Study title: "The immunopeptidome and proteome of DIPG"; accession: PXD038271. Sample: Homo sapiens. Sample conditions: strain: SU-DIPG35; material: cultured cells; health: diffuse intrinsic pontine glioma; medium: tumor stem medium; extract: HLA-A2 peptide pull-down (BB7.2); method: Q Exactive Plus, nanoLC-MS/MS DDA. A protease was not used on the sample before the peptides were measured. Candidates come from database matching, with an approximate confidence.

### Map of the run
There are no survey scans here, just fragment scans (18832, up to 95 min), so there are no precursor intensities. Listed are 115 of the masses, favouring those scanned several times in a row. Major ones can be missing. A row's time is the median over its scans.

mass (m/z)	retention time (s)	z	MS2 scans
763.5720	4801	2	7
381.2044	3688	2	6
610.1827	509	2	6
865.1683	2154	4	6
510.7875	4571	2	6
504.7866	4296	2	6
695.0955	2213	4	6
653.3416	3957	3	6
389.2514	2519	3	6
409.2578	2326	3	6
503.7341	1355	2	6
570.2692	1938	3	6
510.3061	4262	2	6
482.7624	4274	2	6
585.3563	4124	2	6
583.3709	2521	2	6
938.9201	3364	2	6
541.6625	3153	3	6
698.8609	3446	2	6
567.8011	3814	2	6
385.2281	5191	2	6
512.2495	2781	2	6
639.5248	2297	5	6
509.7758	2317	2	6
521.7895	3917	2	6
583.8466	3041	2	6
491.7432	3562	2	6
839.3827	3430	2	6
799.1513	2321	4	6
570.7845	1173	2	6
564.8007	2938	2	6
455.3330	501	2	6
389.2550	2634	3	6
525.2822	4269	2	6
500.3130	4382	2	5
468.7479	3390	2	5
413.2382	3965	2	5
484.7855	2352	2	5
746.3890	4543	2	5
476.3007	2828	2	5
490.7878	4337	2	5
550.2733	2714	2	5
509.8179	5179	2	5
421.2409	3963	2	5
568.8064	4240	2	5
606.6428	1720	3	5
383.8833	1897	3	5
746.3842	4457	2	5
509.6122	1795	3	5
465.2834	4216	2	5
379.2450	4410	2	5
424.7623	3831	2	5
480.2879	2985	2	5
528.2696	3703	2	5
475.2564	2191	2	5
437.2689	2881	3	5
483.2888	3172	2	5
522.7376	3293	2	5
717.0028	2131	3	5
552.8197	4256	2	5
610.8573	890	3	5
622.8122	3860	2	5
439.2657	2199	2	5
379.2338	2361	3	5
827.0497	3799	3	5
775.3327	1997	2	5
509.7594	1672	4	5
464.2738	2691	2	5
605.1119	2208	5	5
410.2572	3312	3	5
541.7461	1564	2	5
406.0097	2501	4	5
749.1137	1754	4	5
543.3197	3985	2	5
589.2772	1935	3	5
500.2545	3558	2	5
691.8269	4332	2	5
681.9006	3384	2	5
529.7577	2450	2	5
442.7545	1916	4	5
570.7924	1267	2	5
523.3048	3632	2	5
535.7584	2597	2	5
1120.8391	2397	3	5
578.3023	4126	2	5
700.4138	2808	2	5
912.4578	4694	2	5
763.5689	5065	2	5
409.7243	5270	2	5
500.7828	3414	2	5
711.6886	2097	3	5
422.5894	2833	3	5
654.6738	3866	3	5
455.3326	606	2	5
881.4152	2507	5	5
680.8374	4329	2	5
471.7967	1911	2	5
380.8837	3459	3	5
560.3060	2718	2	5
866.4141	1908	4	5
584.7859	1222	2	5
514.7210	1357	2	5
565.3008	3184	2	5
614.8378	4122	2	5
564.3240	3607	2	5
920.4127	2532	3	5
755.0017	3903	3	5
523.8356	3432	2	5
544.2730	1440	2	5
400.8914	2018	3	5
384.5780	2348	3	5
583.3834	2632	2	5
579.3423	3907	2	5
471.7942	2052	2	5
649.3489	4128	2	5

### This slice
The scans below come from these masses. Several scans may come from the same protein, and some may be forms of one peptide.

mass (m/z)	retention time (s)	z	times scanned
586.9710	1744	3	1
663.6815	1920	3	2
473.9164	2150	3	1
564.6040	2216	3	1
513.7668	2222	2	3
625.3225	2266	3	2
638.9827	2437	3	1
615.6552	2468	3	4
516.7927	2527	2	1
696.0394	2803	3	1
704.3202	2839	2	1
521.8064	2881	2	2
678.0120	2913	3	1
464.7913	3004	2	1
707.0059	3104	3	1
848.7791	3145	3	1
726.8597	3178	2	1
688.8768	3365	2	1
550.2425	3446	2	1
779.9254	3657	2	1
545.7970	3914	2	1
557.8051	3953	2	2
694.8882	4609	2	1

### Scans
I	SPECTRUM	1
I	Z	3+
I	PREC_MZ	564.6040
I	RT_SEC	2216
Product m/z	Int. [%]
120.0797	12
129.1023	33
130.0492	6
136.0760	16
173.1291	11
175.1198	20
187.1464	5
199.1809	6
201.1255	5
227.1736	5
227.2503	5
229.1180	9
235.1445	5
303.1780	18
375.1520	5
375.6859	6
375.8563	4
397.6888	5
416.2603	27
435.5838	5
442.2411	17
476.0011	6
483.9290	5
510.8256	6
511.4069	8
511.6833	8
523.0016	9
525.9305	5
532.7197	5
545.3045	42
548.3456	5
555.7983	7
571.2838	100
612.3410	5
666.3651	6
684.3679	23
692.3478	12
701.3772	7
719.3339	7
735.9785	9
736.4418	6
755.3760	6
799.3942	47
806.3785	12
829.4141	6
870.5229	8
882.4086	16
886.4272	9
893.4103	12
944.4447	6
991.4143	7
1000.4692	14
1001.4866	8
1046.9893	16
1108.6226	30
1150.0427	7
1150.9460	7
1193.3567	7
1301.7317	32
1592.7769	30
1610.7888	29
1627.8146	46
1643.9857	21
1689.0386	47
Identified fragments: 175.1198 y1, 303.1780 y2, 416.2603 y3, 442.2411 b4, 545.3045 y4, 571.2838 b5, 684.3679 b6, 799.3942 b7, 806.3785 y6, 829.4141 y7-CH4SO, 886.4272 b8, 893.4103 y7, 944.4447 y8-CH4SO, 991.4143 y8-NH3, 1000.4692 b9
Match: RIGDELDSNM[+15.9949]ELQR
Match confidence: 99%
Other candidates: nothing close

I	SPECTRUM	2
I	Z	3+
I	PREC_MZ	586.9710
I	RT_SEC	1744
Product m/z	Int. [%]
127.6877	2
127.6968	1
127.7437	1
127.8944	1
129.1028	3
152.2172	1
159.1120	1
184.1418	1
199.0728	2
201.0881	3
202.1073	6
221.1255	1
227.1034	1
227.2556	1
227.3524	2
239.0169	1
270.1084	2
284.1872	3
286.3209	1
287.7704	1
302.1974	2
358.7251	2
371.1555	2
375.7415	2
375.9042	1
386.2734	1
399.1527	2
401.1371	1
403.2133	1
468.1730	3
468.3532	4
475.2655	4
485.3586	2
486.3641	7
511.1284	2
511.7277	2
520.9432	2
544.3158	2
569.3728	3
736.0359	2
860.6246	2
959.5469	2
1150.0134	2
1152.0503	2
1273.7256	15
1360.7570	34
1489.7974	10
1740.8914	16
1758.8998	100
Identified fragments: 199.0728 b2, 270.1084 b3, 358.7251 y7++, 371.1555 a4, 399.1527 b4, 468.1730 b5-H2O, 475.2655 y5, 544.3158 y11++, 1273.7256 y13, 1360.7570 y14, 1489.7974 y15, 1758.8998 parent
Match: [-17.0265]-QSAESVSKGGEKLGRTAA
Match confidence: 90%
Other candidates: nothing close

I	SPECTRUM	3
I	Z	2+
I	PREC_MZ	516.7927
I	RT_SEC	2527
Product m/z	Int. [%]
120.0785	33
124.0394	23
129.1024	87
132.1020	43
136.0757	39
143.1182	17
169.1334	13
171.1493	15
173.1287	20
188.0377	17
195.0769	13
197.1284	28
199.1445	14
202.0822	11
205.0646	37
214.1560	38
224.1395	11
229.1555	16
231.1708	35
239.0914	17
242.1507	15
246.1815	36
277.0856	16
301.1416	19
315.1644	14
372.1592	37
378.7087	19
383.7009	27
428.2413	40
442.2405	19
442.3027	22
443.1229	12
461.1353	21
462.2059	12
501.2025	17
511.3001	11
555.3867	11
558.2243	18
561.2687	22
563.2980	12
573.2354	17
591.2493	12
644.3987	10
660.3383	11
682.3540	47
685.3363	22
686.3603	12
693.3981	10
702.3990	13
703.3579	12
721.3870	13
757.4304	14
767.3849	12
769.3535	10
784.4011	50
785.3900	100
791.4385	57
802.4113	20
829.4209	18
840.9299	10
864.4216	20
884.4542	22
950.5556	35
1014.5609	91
Identified fragments: 132.1020 y1, 214.1560 a2, 224.1395 b2-H2O, 231.1708 y2, 242.1507 b2, 315.1644 int(EGK), 372.1592 b3-NH3, 442.2405 b8-H2O++, 462.2059 int(M[+15.9949]EGK), 501.2025 b4-NH3, 558.2243 b5-NH3, 644.3987 y6, 685.3363 b6-H2O, 784.4011 b7-H2O, 785.3900 b7-NH3, 791.4385 y7, 802.4113 b7, 884.4542 b8-NH3
Match: QLM[+15.9949]EGKVVL
Match confidence: 99%
Other candidates: nothing close

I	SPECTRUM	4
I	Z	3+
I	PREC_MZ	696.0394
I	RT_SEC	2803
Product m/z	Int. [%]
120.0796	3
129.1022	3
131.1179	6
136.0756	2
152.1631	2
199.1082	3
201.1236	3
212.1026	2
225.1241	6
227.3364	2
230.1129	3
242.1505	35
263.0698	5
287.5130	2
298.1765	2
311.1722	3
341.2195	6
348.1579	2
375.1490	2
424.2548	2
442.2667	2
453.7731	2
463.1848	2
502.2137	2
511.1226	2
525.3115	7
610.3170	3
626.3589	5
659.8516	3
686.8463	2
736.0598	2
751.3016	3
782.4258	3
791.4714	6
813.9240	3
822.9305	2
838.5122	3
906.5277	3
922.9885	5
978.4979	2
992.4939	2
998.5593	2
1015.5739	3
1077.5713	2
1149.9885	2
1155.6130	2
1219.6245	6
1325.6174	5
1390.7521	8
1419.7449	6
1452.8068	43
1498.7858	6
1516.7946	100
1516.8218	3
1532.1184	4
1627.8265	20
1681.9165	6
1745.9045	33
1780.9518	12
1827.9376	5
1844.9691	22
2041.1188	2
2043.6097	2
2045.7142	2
Identified fragments: 120.0796 imm F, 199.1082 int(PT), 201.1236 int(VT), 212.1026 int(TQ-H2O), 225.1241 b2-NH3, 230.1129 int(TQ), 242.1505 b2, 298.1765 int(PTV), 341.2195 b3, 424.2548 b4-H2O, 442.2667 b4, 525.3115 y5, 610.3170 y11++, 626.3589 y6, 659.8516 y12++, 813.9240 y15-H2O++, 822.9305 y15++, 922.9885 y17++, 978.4979 y18-NH3++, 1015.5739 y9, 1219.6245 y11, 1419.7449 y13, 1452.8068 y14-CH4SO, 1498.7858 y14-H2O, 1516.7946 y14, 1627.8265 y15-NH3, 1745.9045 y16, 1827.9376 y17-NH3, 1844.9691 y17
Match: LQVTQPTVGM[+15.9949]NFKTPRGPV
Match confidence: 99%
Other candidates: nothing close

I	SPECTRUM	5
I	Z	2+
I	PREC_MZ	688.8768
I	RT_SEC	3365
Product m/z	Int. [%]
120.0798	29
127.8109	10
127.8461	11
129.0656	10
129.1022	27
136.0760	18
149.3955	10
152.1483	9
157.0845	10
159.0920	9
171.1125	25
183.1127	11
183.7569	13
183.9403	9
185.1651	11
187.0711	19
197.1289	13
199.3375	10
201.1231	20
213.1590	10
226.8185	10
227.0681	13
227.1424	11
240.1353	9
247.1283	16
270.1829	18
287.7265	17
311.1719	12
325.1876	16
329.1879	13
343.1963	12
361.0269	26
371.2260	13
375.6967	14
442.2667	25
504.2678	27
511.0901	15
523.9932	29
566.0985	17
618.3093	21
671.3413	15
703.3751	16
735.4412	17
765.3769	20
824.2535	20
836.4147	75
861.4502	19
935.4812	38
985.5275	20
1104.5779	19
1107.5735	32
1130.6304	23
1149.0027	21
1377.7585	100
Identified fragments: 120.0798 imm F, 171.1125 b2, 247.1283 y2, 270.1829 b3, 343.1963 int(TAVA), 371.2260 b4, 442.2667 b5, 504.2678 y4, 618.3093 y5, 765.3769 y6, 836.4147 y7, 935.4812 y8, 1107.5735 y10, 1130.6304 b11
Match: IGVTAVAFNKELD
Match confidence: 99%
Other candidates: nothing close

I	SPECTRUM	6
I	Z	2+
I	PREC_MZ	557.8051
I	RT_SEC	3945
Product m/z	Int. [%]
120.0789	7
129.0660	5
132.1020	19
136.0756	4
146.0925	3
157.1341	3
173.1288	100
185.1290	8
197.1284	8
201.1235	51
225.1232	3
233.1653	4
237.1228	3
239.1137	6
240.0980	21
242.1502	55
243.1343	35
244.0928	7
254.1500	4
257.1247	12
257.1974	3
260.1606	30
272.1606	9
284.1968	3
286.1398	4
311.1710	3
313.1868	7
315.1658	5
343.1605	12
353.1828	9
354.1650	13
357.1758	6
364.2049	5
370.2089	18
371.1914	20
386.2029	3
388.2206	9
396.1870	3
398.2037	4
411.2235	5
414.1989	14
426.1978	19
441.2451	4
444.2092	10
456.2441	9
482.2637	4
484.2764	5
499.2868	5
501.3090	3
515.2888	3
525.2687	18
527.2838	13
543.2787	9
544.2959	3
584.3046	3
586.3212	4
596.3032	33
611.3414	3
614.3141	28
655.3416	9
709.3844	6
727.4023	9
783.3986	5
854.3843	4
Identified fragments: 129.0660 int(AG), 132.1020 y1, 157.1341 int(LA-CO), 173.1288 a2, 185.1290 int(LA), 201.1235 b2, 242.1502 y2-H2O, 243.1343 y2-NH3, 244.0928 int(AGD), 254.1500 b3-H2O, 257.1247 int(QQ), 260.1606 y2, 272.1606 b3, 284.1968 int(VAL), 286.1398 int(DVA), 311.1710 b4-H2O, 313.1868 int(ALQ), 343.1605 int(AGDV), 357.1758 int(LAGD), 370.2089 y3-H2O, 371.1914 y3-NH3, 388.2206 y3, 426.1978 b5-H2O, 441.2451 int(ALQQ), 444.2092 b5, 484.2764 y4-NH3, 501.3090 y4, 525.2687 b6-H2O, 543.2787 b6, 586.3212 a7, 596.3032 b7-H2O, 614.3141 b7, 709.3844 b8-H2O, 727.4023 b8
Match: SLAGDVALQQL
Match confidence: 99%
Other candidates: nothing close

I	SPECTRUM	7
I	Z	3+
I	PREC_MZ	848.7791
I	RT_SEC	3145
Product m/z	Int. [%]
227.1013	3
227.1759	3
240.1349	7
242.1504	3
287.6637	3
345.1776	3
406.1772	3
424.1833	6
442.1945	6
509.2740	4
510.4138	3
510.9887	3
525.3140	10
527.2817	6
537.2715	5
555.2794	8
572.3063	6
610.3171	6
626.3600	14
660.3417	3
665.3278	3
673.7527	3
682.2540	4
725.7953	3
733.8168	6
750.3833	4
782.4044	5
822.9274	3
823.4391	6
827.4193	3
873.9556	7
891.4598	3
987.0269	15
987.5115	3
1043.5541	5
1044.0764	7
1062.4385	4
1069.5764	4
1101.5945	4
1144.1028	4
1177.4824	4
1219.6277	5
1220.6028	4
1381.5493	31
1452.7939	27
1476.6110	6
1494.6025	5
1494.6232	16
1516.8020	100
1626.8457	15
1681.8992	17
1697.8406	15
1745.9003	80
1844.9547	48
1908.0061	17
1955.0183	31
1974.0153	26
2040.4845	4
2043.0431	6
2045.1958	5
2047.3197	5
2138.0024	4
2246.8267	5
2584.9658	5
Against scan 4, the neutral mass is about 458.22 Da heavier. The peaks in common include that scan's y5, y6, y11, y11++, y14, y15++, y16 and y17.
Identified fragments: 240.1349 b3-H2O, 242.1504 int(LQ), 345.1776 b4, 442.1945 b5-NH3, 525.3140 y5, 555.2794 b6-NH3, 572.3063 b6, 610.3171 y11++, 626.3600 y6, 750.3833 y14-NH3++, 782.4044 b8-NH3, 822.9274 y15++, 987.0269 y18++, 1043.5541 y19++, 1144.1028 y21++, 1219.6277 y11, 1452.7939 y14-CH4SO, 1516.8020 y14, 1626.8457 y15-H2O, 1681.8992 y16-CH4SO, 1745.9003 y16, 1844.9547 y17, 1955.0183 y18-H2O
Match: GSLSNLQVTQPTVGM[+15.9949]NFKTPRGPV
Match confidence: 90%
Other candidates: nothing close

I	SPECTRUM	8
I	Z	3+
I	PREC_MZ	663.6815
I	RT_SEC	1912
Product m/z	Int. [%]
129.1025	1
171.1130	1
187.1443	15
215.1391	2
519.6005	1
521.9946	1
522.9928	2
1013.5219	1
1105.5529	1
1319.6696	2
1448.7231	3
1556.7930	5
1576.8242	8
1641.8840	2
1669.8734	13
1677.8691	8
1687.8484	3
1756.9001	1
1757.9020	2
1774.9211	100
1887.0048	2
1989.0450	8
Identified fragments: 187.1443 a2, 215.1391 b2, 1105.5529 y9, 1319.6696 y11, 1448.7231 y12, 1576.8242 y13, 1641.8840 b14, 1677.8691 y14, 1756.9001 y15-H2O, 1757.9020 y15-NH3, 1774.9211 y15, 1989.0450 parent
Match: TLPTKETIEQEKRSEIS
Match confidence: 90%
Other candidates: nothing close

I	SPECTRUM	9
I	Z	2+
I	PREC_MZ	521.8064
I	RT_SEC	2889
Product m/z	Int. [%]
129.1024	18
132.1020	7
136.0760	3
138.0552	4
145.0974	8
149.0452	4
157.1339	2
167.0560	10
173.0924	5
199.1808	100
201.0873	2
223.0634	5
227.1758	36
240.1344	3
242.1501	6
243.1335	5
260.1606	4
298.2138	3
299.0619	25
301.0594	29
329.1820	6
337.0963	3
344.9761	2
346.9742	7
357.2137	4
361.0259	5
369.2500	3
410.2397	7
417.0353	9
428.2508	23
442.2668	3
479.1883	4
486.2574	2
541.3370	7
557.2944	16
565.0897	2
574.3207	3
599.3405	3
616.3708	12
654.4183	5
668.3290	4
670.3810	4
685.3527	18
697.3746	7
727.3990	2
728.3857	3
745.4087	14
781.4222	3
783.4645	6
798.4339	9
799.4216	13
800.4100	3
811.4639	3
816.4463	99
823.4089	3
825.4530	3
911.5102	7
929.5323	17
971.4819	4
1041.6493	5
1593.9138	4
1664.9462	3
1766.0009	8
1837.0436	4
Identified fragments: 132.1020 y1, 173.0924 int(AE-CO), 199.1808 a2, 201.0873 int(AE), 227.1758 b2, 242.1501 y2-H2O, 243.1335 y2-NH3, 260.1606 y2, 298.2138 b3, 329.1820 int(AEK), 357.2137 int(EKV), 428.2508 int(AEKV), 442.2668 int(LAEK), 486.2574 int(EKVE), 599.3405 y5-NH3, 616.3708 y5, 654.4183 b6, 727.3990 y6-H2O, 728.3857 y6-NH3, 745.4087 y6, 783.4645 b7, 798.4339 y7-H2O, 799.4216 y7-NH3, 816.4463 y7, 929.5323 y8
Match: LLAEKVEQL
Match confidence: 99%
Other candidates: nothing close

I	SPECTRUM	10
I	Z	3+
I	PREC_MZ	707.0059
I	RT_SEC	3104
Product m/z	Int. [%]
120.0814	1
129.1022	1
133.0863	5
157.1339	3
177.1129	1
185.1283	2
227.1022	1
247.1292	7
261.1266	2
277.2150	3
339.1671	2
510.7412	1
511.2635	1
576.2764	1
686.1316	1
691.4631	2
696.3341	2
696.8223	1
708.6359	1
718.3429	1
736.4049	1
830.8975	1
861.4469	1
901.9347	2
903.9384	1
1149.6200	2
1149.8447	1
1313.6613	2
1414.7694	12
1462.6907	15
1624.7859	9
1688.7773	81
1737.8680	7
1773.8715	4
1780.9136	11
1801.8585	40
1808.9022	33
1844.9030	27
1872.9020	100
Identified fragments: 120.0814 imm F, 157.1339 int(LA-CO), 185.1283 int(LA), 227.1022 int(PE), 247.1292 y2, 696.3341 b13++, 1462.6907 b14, 1624.7859 b16-CH4SO, 1688.7773 b16, 1737.8680 b17-CH4SO, 1773.8715 a17, 1801.8585 b17, 1808.9022 b18-CH4SO, 1844.9030 a18, 1872.9020 b18
Match: GFIQDRAGRM[+15.9949]GGEAPELALD
Match confidence: 90%
Other candidates: nothing close

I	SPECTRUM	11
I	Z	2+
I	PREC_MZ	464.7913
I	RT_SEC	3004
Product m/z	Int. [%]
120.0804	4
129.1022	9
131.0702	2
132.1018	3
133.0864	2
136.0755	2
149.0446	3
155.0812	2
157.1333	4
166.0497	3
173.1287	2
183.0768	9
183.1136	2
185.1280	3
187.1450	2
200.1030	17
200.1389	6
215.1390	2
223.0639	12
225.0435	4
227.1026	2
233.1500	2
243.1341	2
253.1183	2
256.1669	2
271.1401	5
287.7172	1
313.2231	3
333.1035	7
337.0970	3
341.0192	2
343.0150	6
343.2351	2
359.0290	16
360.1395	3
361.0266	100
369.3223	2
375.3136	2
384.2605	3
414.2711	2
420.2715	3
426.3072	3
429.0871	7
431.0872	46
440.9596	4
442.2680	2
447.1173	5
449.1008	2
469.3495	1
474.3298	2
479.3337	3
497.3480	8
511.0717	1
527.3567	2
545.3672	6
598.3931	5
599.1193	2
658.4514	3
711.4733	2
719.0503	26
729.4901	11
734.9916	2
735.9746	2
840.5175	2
Identified fragments: 132.1018 y1, 183.0768 b2-NH3, 200.1030 b2, 215.1390 y2-H2O, 233.1500 y2, 271.1401 b3, 420.2715 y8-H2O++, 474.3298 y4, 527.3567 y5-H2O, 545.3672 y5, 658.4514 y6, 711.4733 y7-H2O, 729.4901 y7, 840.5175 y8-NH3
Match: AQALAKLTI
Match confidence: 99%
Other candidates: nothing close

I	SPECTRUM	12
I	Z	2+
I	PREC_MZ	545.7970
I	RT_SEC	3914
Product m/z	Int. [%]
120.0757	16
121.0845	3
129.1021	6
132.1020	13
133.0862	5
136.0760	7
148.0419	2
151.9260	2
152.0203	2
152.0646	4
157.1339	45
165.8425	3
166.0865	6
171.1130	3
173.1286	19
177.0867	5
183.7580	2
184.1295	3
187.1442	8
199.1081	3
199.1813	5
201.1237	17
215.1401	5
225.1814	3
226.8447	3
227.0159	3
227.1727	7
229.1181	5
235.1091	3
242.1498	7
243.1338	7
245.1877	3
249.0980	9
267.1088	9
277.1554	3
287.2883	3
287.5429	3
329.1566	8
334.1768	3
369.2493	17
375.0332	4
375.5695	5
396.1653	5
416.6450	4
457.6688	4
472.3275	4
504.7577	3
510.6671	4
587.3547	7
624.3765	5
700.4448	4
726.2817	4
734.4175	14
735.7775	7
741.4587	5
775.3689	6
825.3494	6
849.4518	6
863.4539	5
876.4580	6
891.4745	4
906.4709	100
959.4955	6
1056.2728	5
Identified fragments: 132.1020 y1, 157.1339 a2, 171.1130 int(LG), 242.1498 b3, 245.1877 y2, 472.3275 y4, 587.3547 y5, 734.4175 y6, 775.3689 b7, 849.4518 y7, 906.4709 y8, 959.4955 b9
Match: ALGDFDRALL
Match confidence: 99%
Other candidates: nothing close

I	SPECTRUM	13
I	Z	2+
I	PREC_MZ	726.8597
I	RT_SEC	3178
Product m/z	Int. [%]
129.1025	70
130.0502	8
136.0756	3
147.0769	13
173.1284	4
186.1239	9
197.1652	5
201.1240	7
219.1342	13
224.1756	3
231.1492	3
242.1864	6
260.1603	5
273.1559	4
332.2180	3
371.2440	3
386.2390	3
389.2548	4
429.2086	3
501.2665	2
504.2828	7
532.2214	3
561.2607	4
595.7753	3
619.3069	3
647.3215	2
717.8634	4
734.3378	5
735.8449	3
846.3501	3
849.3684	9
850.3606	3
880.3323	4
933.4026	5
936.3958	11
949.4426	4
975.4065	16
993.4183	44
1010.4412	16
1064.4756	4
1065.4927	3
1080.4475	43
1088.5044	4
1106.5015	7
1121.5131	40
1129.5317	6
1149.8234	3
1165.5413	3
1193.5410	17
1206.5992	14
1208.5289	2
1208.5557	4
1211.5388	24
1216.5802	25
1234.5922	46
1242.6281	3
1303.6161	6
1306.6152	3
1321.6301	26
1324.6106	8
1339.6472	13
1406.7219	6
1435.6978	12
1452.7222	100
Identified fragments: 186.1239 int(GK), 201.1240 y2-H2O, 219.1342 y2, 224.1756 b2-H2O, 242.1864 b2, 273.1559 int(SGK), 332.2180 y3, 371.2440 b3-H2O, 386.2390 int(SGKI), 389.2548 b3, 504.2828 b4, 561.2607 b10++, 619.3069 b5, 717.8634 parent-H2O++, 734.3378 b6, 849.3684 b7, 936.3958 b8, 949.4426 y9, 975.4065 b9-H2O, 993.4183 b9, 1064.4756 y10, 1121.5131 b10, 1193.5410 y11-H2O, 1206.5992 a11, 1211.5388 y11, 1216.5802 b11-H2O, 1234.5922 b11, 1303.6161 b12-H2O, 1306.6152 y12-H2O, 1321.6301 b12, 1452.7222 parent
Match: KLFDDDDSGKISL
Match confidence: 90%
Other candidates: nothing close

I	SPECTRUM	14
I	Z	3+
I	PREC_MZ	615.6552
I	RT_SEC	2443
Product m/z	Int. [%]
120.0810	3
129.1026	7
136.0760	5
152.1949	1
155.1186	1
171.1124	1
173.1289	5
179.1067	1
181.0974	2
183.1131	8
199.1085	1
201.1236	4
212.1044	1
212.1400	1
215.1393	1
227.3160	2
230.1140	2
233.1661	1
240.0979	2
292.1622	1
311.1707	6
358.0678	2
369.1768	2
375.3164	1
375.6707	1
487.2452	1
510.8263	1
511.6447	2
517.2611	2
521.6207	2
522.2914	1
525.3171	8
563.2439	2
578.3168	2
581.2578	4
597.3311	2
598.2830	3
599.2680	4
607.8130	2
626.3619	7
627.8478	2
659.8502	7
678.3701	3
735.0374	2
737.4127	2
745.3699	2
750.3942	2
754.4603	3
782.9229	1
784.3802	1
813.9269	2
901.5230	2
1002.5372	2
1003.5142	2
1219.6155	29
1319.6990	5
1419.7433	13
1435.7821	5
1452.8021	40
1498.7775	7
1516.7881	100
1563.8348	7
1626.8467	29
Relative to scan 4, the neutral mass is about 241.15 Da lighter. Shared peaks include scan 4's y5, y12++, y13 and y14.
Identified fragments: 120.0810 imm F, 171.1124 int(PT-CO), 173.1289 a2, 181.0974 int(PT-H2O), 183.1131 b2-H2O, 199.1085 int(PT), 201.1236 b2, 212.1044 int(TQ-H2O), 215.1393 y2, 230.1140 int(TQ), 311.1707 b3-H2O, 525.3171 y5, 626.3619 b6, 627.8478 y12-CH4SO++, 659.8502 y12++, 750.3942 y14-NH3++, 754.4603 y7, 813.9269 y15-H2O++, 901.5230 y8, 1219.6155 b11, 1419.7433 y13, 1452.8021 y14-CH4SO, 1498.7775 y14-H2O, 1516.7881 y14, 1626.8467 y15-H2O
Match: VTQPTVGM[+15.9949]NFKTPRGPV
Match confidence: 99%
Other candidates: nothing close

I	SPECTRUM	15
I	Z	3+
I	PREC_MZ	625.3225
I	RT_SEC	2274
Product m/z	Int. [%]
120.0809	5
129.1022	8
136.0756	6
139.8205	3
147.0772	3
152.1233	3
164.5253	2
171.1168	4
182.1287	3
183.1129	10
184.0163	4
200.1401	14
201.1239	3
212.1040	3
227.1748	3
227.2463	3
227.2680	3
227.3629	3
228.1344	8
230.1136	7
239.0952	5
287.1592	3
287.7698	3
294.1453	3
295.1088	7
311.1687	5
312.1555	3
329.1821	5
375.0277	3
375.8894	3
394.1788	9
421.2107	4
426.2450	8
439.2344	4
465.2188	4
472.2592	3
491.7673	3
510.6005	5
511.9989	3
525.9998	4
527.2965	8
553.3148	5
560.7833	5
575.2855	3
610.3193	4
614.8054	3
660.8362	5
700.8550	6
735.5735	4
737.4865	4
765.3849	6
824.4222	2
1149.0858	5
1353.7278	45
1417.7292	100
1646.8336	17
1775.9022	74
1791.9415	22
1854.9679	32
Identified fragments: 120.0809 imm F, 200.1401 a2, 228.1344 b2, 311.1687 b3-H2O, 312.1555 b3-NH3, 329.1821 b3, 426.2450 y4, 439.2344 b4-H2O, 527.2965 y5, 560.7833 y10++, 610.3193 y11++, 660.8362 y12++, 700.8550 y13-NH3++, 1353.7278 y13-CH4SO, 1417.7292 y13, 1646.8336 y15
Match: QVTQPTVGM[+15.9949]NFKTPRGP
Match confidence: 99%
Other candidates: nothing close

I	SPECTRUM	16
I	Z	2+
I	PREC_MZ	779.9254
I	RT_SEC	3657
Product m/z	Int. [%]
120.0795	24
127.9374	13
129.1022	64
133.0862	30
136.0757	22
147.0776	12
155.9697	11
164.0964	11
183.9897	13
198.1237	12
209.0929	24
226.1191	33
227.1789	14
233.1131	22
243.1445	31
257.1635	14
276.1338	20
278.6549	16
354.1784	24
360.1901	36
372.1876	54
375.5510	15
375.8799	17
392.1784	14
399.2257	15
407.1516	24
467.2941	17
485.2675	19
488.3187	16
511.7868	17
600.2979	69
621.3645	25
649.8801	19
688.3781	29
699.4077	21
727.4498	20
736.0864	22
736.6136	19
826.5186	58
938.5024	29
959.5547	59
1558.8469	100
Identified fragments: 120.0795 imm F, 226.1191 b2-NH3, 233.1131 y2, 243.1445 b2, 354.1784 b3-H2O, 372.1876 b3, 467.2941 int(PIQK), 485.2675 b4, 600.2979 b5, 621.3645 y5, 727.4498 int(PIQKLF), 959.5547 y8, 1558.8469 parent
Match: NKELDPIQKLFVD
Match confidence: 99%
Other candidates: nothing close

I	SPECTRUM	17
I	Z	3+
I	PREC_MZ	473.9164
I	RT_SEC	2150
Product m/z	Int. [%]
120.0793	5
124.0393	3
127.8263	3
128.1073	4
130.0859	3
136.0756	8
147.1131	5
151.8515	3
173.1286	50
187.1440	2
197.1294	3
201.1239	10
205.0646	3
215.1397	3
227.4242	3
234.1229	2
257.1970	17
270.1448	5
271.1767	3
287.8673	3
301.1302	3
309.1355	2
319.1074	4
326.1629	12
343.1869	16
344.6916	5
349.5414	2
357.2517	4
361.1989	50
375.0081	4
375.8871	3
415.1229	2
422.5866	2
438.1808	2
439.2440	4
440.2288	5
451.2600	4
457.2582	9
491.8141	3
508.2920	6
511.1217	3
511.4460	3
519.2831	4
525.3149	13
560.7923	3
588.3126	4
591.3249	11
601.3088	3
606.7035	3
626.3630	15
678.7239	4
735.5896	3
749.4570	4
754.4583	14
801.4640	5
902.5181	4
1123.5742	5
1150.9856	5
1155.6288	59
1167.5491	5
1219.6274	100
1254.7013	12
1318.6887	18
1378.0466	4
Relative to scan 14, this peptide measures about 425.22 Da lighter. The peaks in common include that scan's y2, y5 and y7.
Identified fragments: 120.0793 imm F, 173.1286 a2, 197.1294 y2-H2O, 201.1239 b2, 205.0646 int(GM[+15.9949]), 215.1397 y2, 319.1074 int(GM[+15.9949]N), 508.2920 y9++, 525.3149 y5, 601.3088 y11-H2O++, 626.3630 y6, 754.4583 y7, 1155.6288 y11-CH4SO, 1219.6274 y11, 1254.7013 y12-CH4SO, 1318.6887 y12
Match: TVGM[+15.9949]NFKTPRGPV
Match confidence: 99%
Other candidates: nothing close

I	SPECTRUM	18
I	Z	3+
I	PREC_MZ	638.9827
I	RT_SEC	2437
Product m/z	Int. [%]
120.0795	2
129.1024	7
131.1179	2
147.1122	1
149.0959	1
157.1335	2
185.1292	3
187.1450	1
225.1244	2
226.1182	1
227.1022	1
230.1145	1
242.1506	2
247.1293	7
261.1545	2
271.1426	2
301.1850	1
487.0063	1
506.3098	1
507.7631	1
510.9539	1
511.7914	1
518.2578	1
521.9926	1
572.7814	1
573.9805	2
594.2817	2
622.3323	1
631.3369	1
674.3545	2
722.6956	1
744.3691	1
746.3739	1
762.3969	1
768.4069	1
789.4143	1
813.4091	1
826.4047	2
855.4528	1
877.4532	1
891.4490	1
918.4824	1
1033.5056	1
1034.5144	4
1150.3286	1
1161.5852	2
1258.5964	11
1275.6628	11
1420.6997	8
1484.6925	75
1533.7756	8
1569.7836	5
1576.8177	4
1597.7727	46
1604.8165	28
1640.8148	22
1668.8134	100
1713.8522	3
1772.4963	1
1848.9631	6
Relative to scan 10, the neutral mass is about 204.07 Da lighter. Recurring here: that scan's y2. Shifted by that mass: that scan's b14 to 1258.5964 (b12 here), b16 to 1484.6925 (b14 here), b17 to 1597.7727 (b15 here), b18 to 1668.8134 (b16 here).
Identified fragments: 157.1335 int(LA-CO), 185.1292 int(LA), 225.1244 b2-NH3, 227.1022 int(PE), 242.1506 b2, 247.1293 y2, 594.2817 b11++, 826.4047 b16-NH3++, 891.4490 b17++, 1258.5964 b12, 1420.6997 b14-CH4SO, 1484.6925 b14, 1533.7756 b15-CH4SO, 1569.7836 a15, 1597.7727 b15, 1604.8165 b16-CH4SO, 1640.8148 a16, 1668.8134 b16
Match: IQDRAGRM[+15.9949]GGEAPELALD
Match confidence: 90%
Other candidates: nothing close

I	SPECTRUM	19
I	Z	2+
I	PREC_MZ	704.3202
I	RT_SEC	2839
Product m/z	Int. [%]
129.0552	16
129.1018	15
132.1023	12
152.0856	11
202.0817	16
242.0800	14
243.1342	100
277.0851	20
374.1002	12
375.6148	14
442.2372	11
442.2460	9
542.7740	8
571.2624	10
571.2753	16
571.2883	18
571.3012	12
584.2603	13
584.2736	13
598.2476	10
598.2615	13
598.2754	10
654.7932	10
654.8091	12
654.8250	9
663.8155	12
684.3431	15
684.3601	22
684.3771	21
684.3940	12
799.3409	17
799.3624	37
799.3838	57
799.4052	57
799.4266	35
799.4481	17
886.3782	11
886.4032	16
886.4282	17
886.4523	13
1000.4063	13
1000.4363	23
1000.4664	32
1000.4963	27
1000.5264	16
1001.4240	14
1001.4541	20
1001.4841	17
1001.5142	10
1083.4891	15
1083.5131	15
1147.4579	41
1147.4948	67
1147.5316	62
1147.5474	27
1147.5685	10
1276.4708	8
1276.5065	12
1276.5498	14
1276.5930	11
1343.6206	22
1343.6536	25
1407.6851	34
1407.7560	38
Relative to scan 1, this peptide measures about 284.16 Da lighter. Recurring here: scan 1's b4, b5, b6, b7, b8 and b9.
Identified fragments: 132.1023 y1, 243.1342 y2-H2O, 442.2372 b4, 571.2883 b5, 684.3601 b6, 799.3838 b7, 886.4282 b8, 1000.4664 b9, 1147.4948 b10, 1276.5498 b11
Match: RIGDELDSNM[+15.9949]EL
Match confidence: 99%
Other candidates: nothing close

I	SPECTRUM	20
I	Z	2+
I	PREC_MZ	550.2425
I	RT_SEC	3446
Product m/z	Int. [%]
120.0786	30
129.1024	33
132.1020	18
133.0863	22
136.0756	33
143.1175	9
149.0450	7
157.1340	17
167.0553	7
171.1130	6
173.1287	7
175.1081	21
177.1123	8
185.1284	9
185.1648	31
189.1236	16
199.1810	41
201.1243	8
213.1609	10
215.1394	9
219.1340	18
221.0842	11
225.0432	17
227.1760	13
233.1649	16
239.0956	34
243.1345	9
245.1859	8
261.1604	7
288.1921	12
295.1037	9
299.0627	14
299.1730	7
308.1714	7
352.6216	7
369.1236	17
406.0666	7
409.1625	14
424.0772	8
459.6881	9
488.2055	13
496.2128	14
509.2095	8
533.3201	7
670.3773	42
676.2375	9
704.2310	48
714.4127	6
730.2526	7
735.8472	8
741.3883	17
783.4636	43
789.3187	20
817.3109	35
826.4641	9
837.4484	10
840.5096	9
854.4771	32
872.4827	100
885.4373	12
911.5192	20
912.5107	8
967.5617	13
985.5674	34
Identified fragments: no ion series assigned
Match: unknown

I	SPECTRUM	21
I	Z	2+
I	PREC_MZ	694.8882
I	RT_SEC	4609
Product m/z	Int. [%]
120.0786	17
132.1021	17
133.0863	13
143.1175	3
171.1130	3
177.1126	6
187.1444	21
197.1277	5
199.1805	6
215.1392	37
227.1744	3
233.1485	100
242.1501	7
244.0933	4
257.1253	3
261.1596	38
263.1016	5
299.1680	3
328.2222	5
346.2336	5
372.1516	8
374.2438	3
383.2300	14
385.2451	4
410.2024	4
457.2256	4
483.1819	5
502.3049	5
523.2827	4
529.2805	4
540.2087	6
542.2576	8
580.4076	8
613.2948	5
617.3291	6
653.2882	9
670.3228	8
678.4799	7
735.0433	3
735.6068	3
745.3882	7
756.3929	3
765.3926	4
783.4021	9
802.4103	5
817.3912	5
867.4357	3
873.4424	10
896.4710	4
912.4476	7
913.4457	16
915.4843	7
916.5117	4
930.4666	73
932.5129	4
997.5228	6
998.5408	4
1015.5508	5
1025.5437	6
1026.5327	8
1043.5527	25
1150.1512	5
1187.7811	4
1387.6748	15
Identified fragments: 120.0786 imm F, 132.1021 y1, 143.1175 int(GL-CO), 171.1130 int(GL), 199.1805 int(LI-CO), 215.1392 y2-H2O, 227.1744 int(LI), 233.1485 y2, 242.1501 int(IQ), 244.0933 int(QD), 257.1253 int(QQ), 261.1596 b2, 328.2222 y3-H2O, 346.2336 y3, 372.1516 int(QDQ), 374.2438 b3, 385.2451 int(GLIT), 502.3049 b4, 617.3291 b5, 745.3882 b6, 873.4424 b7, 913.4457 b8-NH3, 930.4666 b8, 997.5228 y9-H2O, 1015.5508 y9, 1025.5437 b9-H2O, 1026.5327 b9-NH3, 1043.5527 b9
Match: FLIQDQQGLITL
Match confidence: 99%
Other candidates: nothing close

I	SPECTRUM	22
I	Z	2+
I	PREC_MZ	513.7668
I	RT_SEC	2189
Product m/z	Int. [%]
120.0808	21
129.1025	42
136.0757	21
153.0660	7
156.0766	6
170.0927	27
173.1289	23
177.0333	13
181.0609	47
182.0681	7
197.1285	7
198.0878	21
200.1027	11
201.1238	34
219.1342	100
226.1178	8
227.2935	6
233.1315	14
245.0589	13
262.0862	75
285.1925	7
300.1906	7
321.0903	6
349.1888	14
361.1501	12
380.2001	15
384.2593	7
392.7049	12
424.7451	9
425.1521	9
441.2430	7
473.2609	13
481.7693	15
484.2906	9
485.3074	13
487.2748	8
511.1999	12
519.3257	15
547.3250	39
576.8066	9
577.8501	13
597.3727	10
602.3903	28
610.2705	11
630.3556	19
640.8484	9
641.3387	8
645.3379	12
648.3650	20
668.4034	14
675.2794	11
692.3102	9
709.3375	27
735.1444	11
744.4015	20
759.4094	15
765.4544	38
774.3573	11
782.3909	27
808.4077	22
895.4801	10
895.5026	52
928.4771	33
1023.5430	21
Identified fragments: 136.0757 imm Y, 198.0878 b2-CH4SO, 201.1238 y2-H2O, 219.1342 y2, 245.0589 b2-NH3, 262.0862 b2, 285.1925 int(GKV), 300.1906 y3-H2O, 349.1888 int(YGK), 361.1501 b3-CH4SO, 384.2593 int(GKVV), 425.1521 b3, 481.7693 parent-CH4SO++, 602.3903 y6, 610.2705 b5, 645.3379 b6-CH4SO, 692.3102 b6-NH3, 709.3375 b6, 765.4544 y7, 808.4077 b7
Match: NM[+15.9949]YGKVVTV
Match confidence: 99%
Other candidates: nothing close

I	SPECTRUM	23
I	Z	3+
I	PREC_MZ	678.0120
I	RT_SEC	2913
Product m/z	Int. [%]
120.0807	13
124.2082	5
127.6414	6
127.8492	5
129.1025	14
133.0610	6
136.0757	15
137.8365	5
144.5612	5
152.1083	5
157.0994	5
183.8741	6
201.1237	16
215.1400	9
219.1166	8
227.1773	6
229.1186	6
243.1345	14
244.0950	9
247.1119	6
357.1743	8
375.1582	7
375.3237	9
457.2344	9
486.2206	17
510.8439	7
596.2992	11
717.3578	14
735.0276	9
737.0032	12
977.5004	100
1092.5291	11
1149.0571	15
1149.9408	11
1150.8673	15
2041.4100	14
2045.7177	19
Identified fragments: 129.1025 y1-H2O, 201.1237 a2, 215.1400 int(EI-CO), 227.1773 int(II), 229.1186 b2, 243.1345 int(EI), 244.0950 int(DQ), 357.1743 b3, 486.2206 b4, 596.2992 y10++, 717.3578 y12++, 977.5004 y8, 1092.5291 y9
Match: LDQEIIEVDPDTKEM[+15.9949]LK
Match confidence: 90%
Other candidates: nothing close

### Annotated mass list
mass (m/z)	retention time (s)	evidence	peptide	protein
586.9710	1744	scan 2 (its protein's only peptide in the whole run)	[-17.0265]-QSAESVSKGGEKLGRTAA	TIMM44 (rests on one peptide)
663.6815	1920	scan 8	TLPTKETIEQEKRSEIS	TMSB10
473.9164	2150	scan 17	TVGM[+15.9949]NFKTPRGPV	RPS17
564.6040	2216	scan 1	RIGDELDSNM[+15.9949]ELQR	BAX
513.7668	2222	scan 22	NM[+15.9949]YGKVVTV	SUPT5H
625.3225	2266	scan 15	QVTQPTVGM[+15.9949]NFKTPRGP	RPS17
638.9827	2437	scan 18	IQDRAGRM[+15.9949]GGEAPELALD	BAX
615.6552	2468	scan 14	VTQPTVGM[+15.9949]NFKTPRGPV	RPS17
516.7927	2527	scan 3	QLM[+15.9949]EGKVVL	UTP20
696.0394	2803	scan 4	LQVTQPTVGM[+15.9949]NFKTPRGPV	RPS17
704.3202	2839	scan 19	RIGDELDSNM[+15.9949]EL	BAX
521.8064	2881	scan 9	LLAEKVEQL	TUSC3
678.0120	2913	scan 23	LDQEIIEVDPDTKEM[+15.9949]LK	RPS17
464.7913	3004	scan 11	AQALAKLTI	UNC45A
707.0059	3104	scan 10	GFIQDRAGRM[+15.9949]GGEAPELALD	BAX
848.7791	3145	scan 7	GSLSNLQVTQPTVGM[+15.9949]NFKTPRGPV	RPS17
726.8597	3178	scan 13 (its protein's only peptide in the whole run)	KLFDDDDSGKISL	CETN3 (rests on one peptide)
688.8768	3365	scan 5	IGVTAVAFNKELD	ATP5PF
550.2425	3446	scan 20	unlabelled	-
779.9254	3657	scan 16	NKELDPIQKLFVD	ATP5PF
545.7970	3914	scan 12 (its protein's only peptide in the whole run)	ALGDFDRALL	GTPBP2 (rests on one peptide)
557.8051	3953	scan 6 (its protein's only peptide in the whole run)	SLAGDVALQQL	NCAPD2 (rests on one peptide)
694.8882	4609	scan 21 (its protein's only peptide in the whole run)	FLIQDQQGLITL	STAMBP (rests on one peptide)

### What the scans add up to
- Scans 1, 10, 18 and 19: 4 peptides of Apoptosis regulator BAX (BAX, Q07812). These scans cover residues 29-48 and 65-78 of its 192 residues.
- Scans 4, 7, 14, 15, 17 and 23: 6 peptides of Small ribosomal subunit protein eS17 (RPS17, P08708). These scans cover residues 91-107 and 112-135 of its 135 residues.
- Scans 5 and 16: 2 peptides of ATP synthase peripheral stalk subunit F6, mitochondrial (ATP5PF, P18859). These scans cover residues 25-45 of its 108 residues.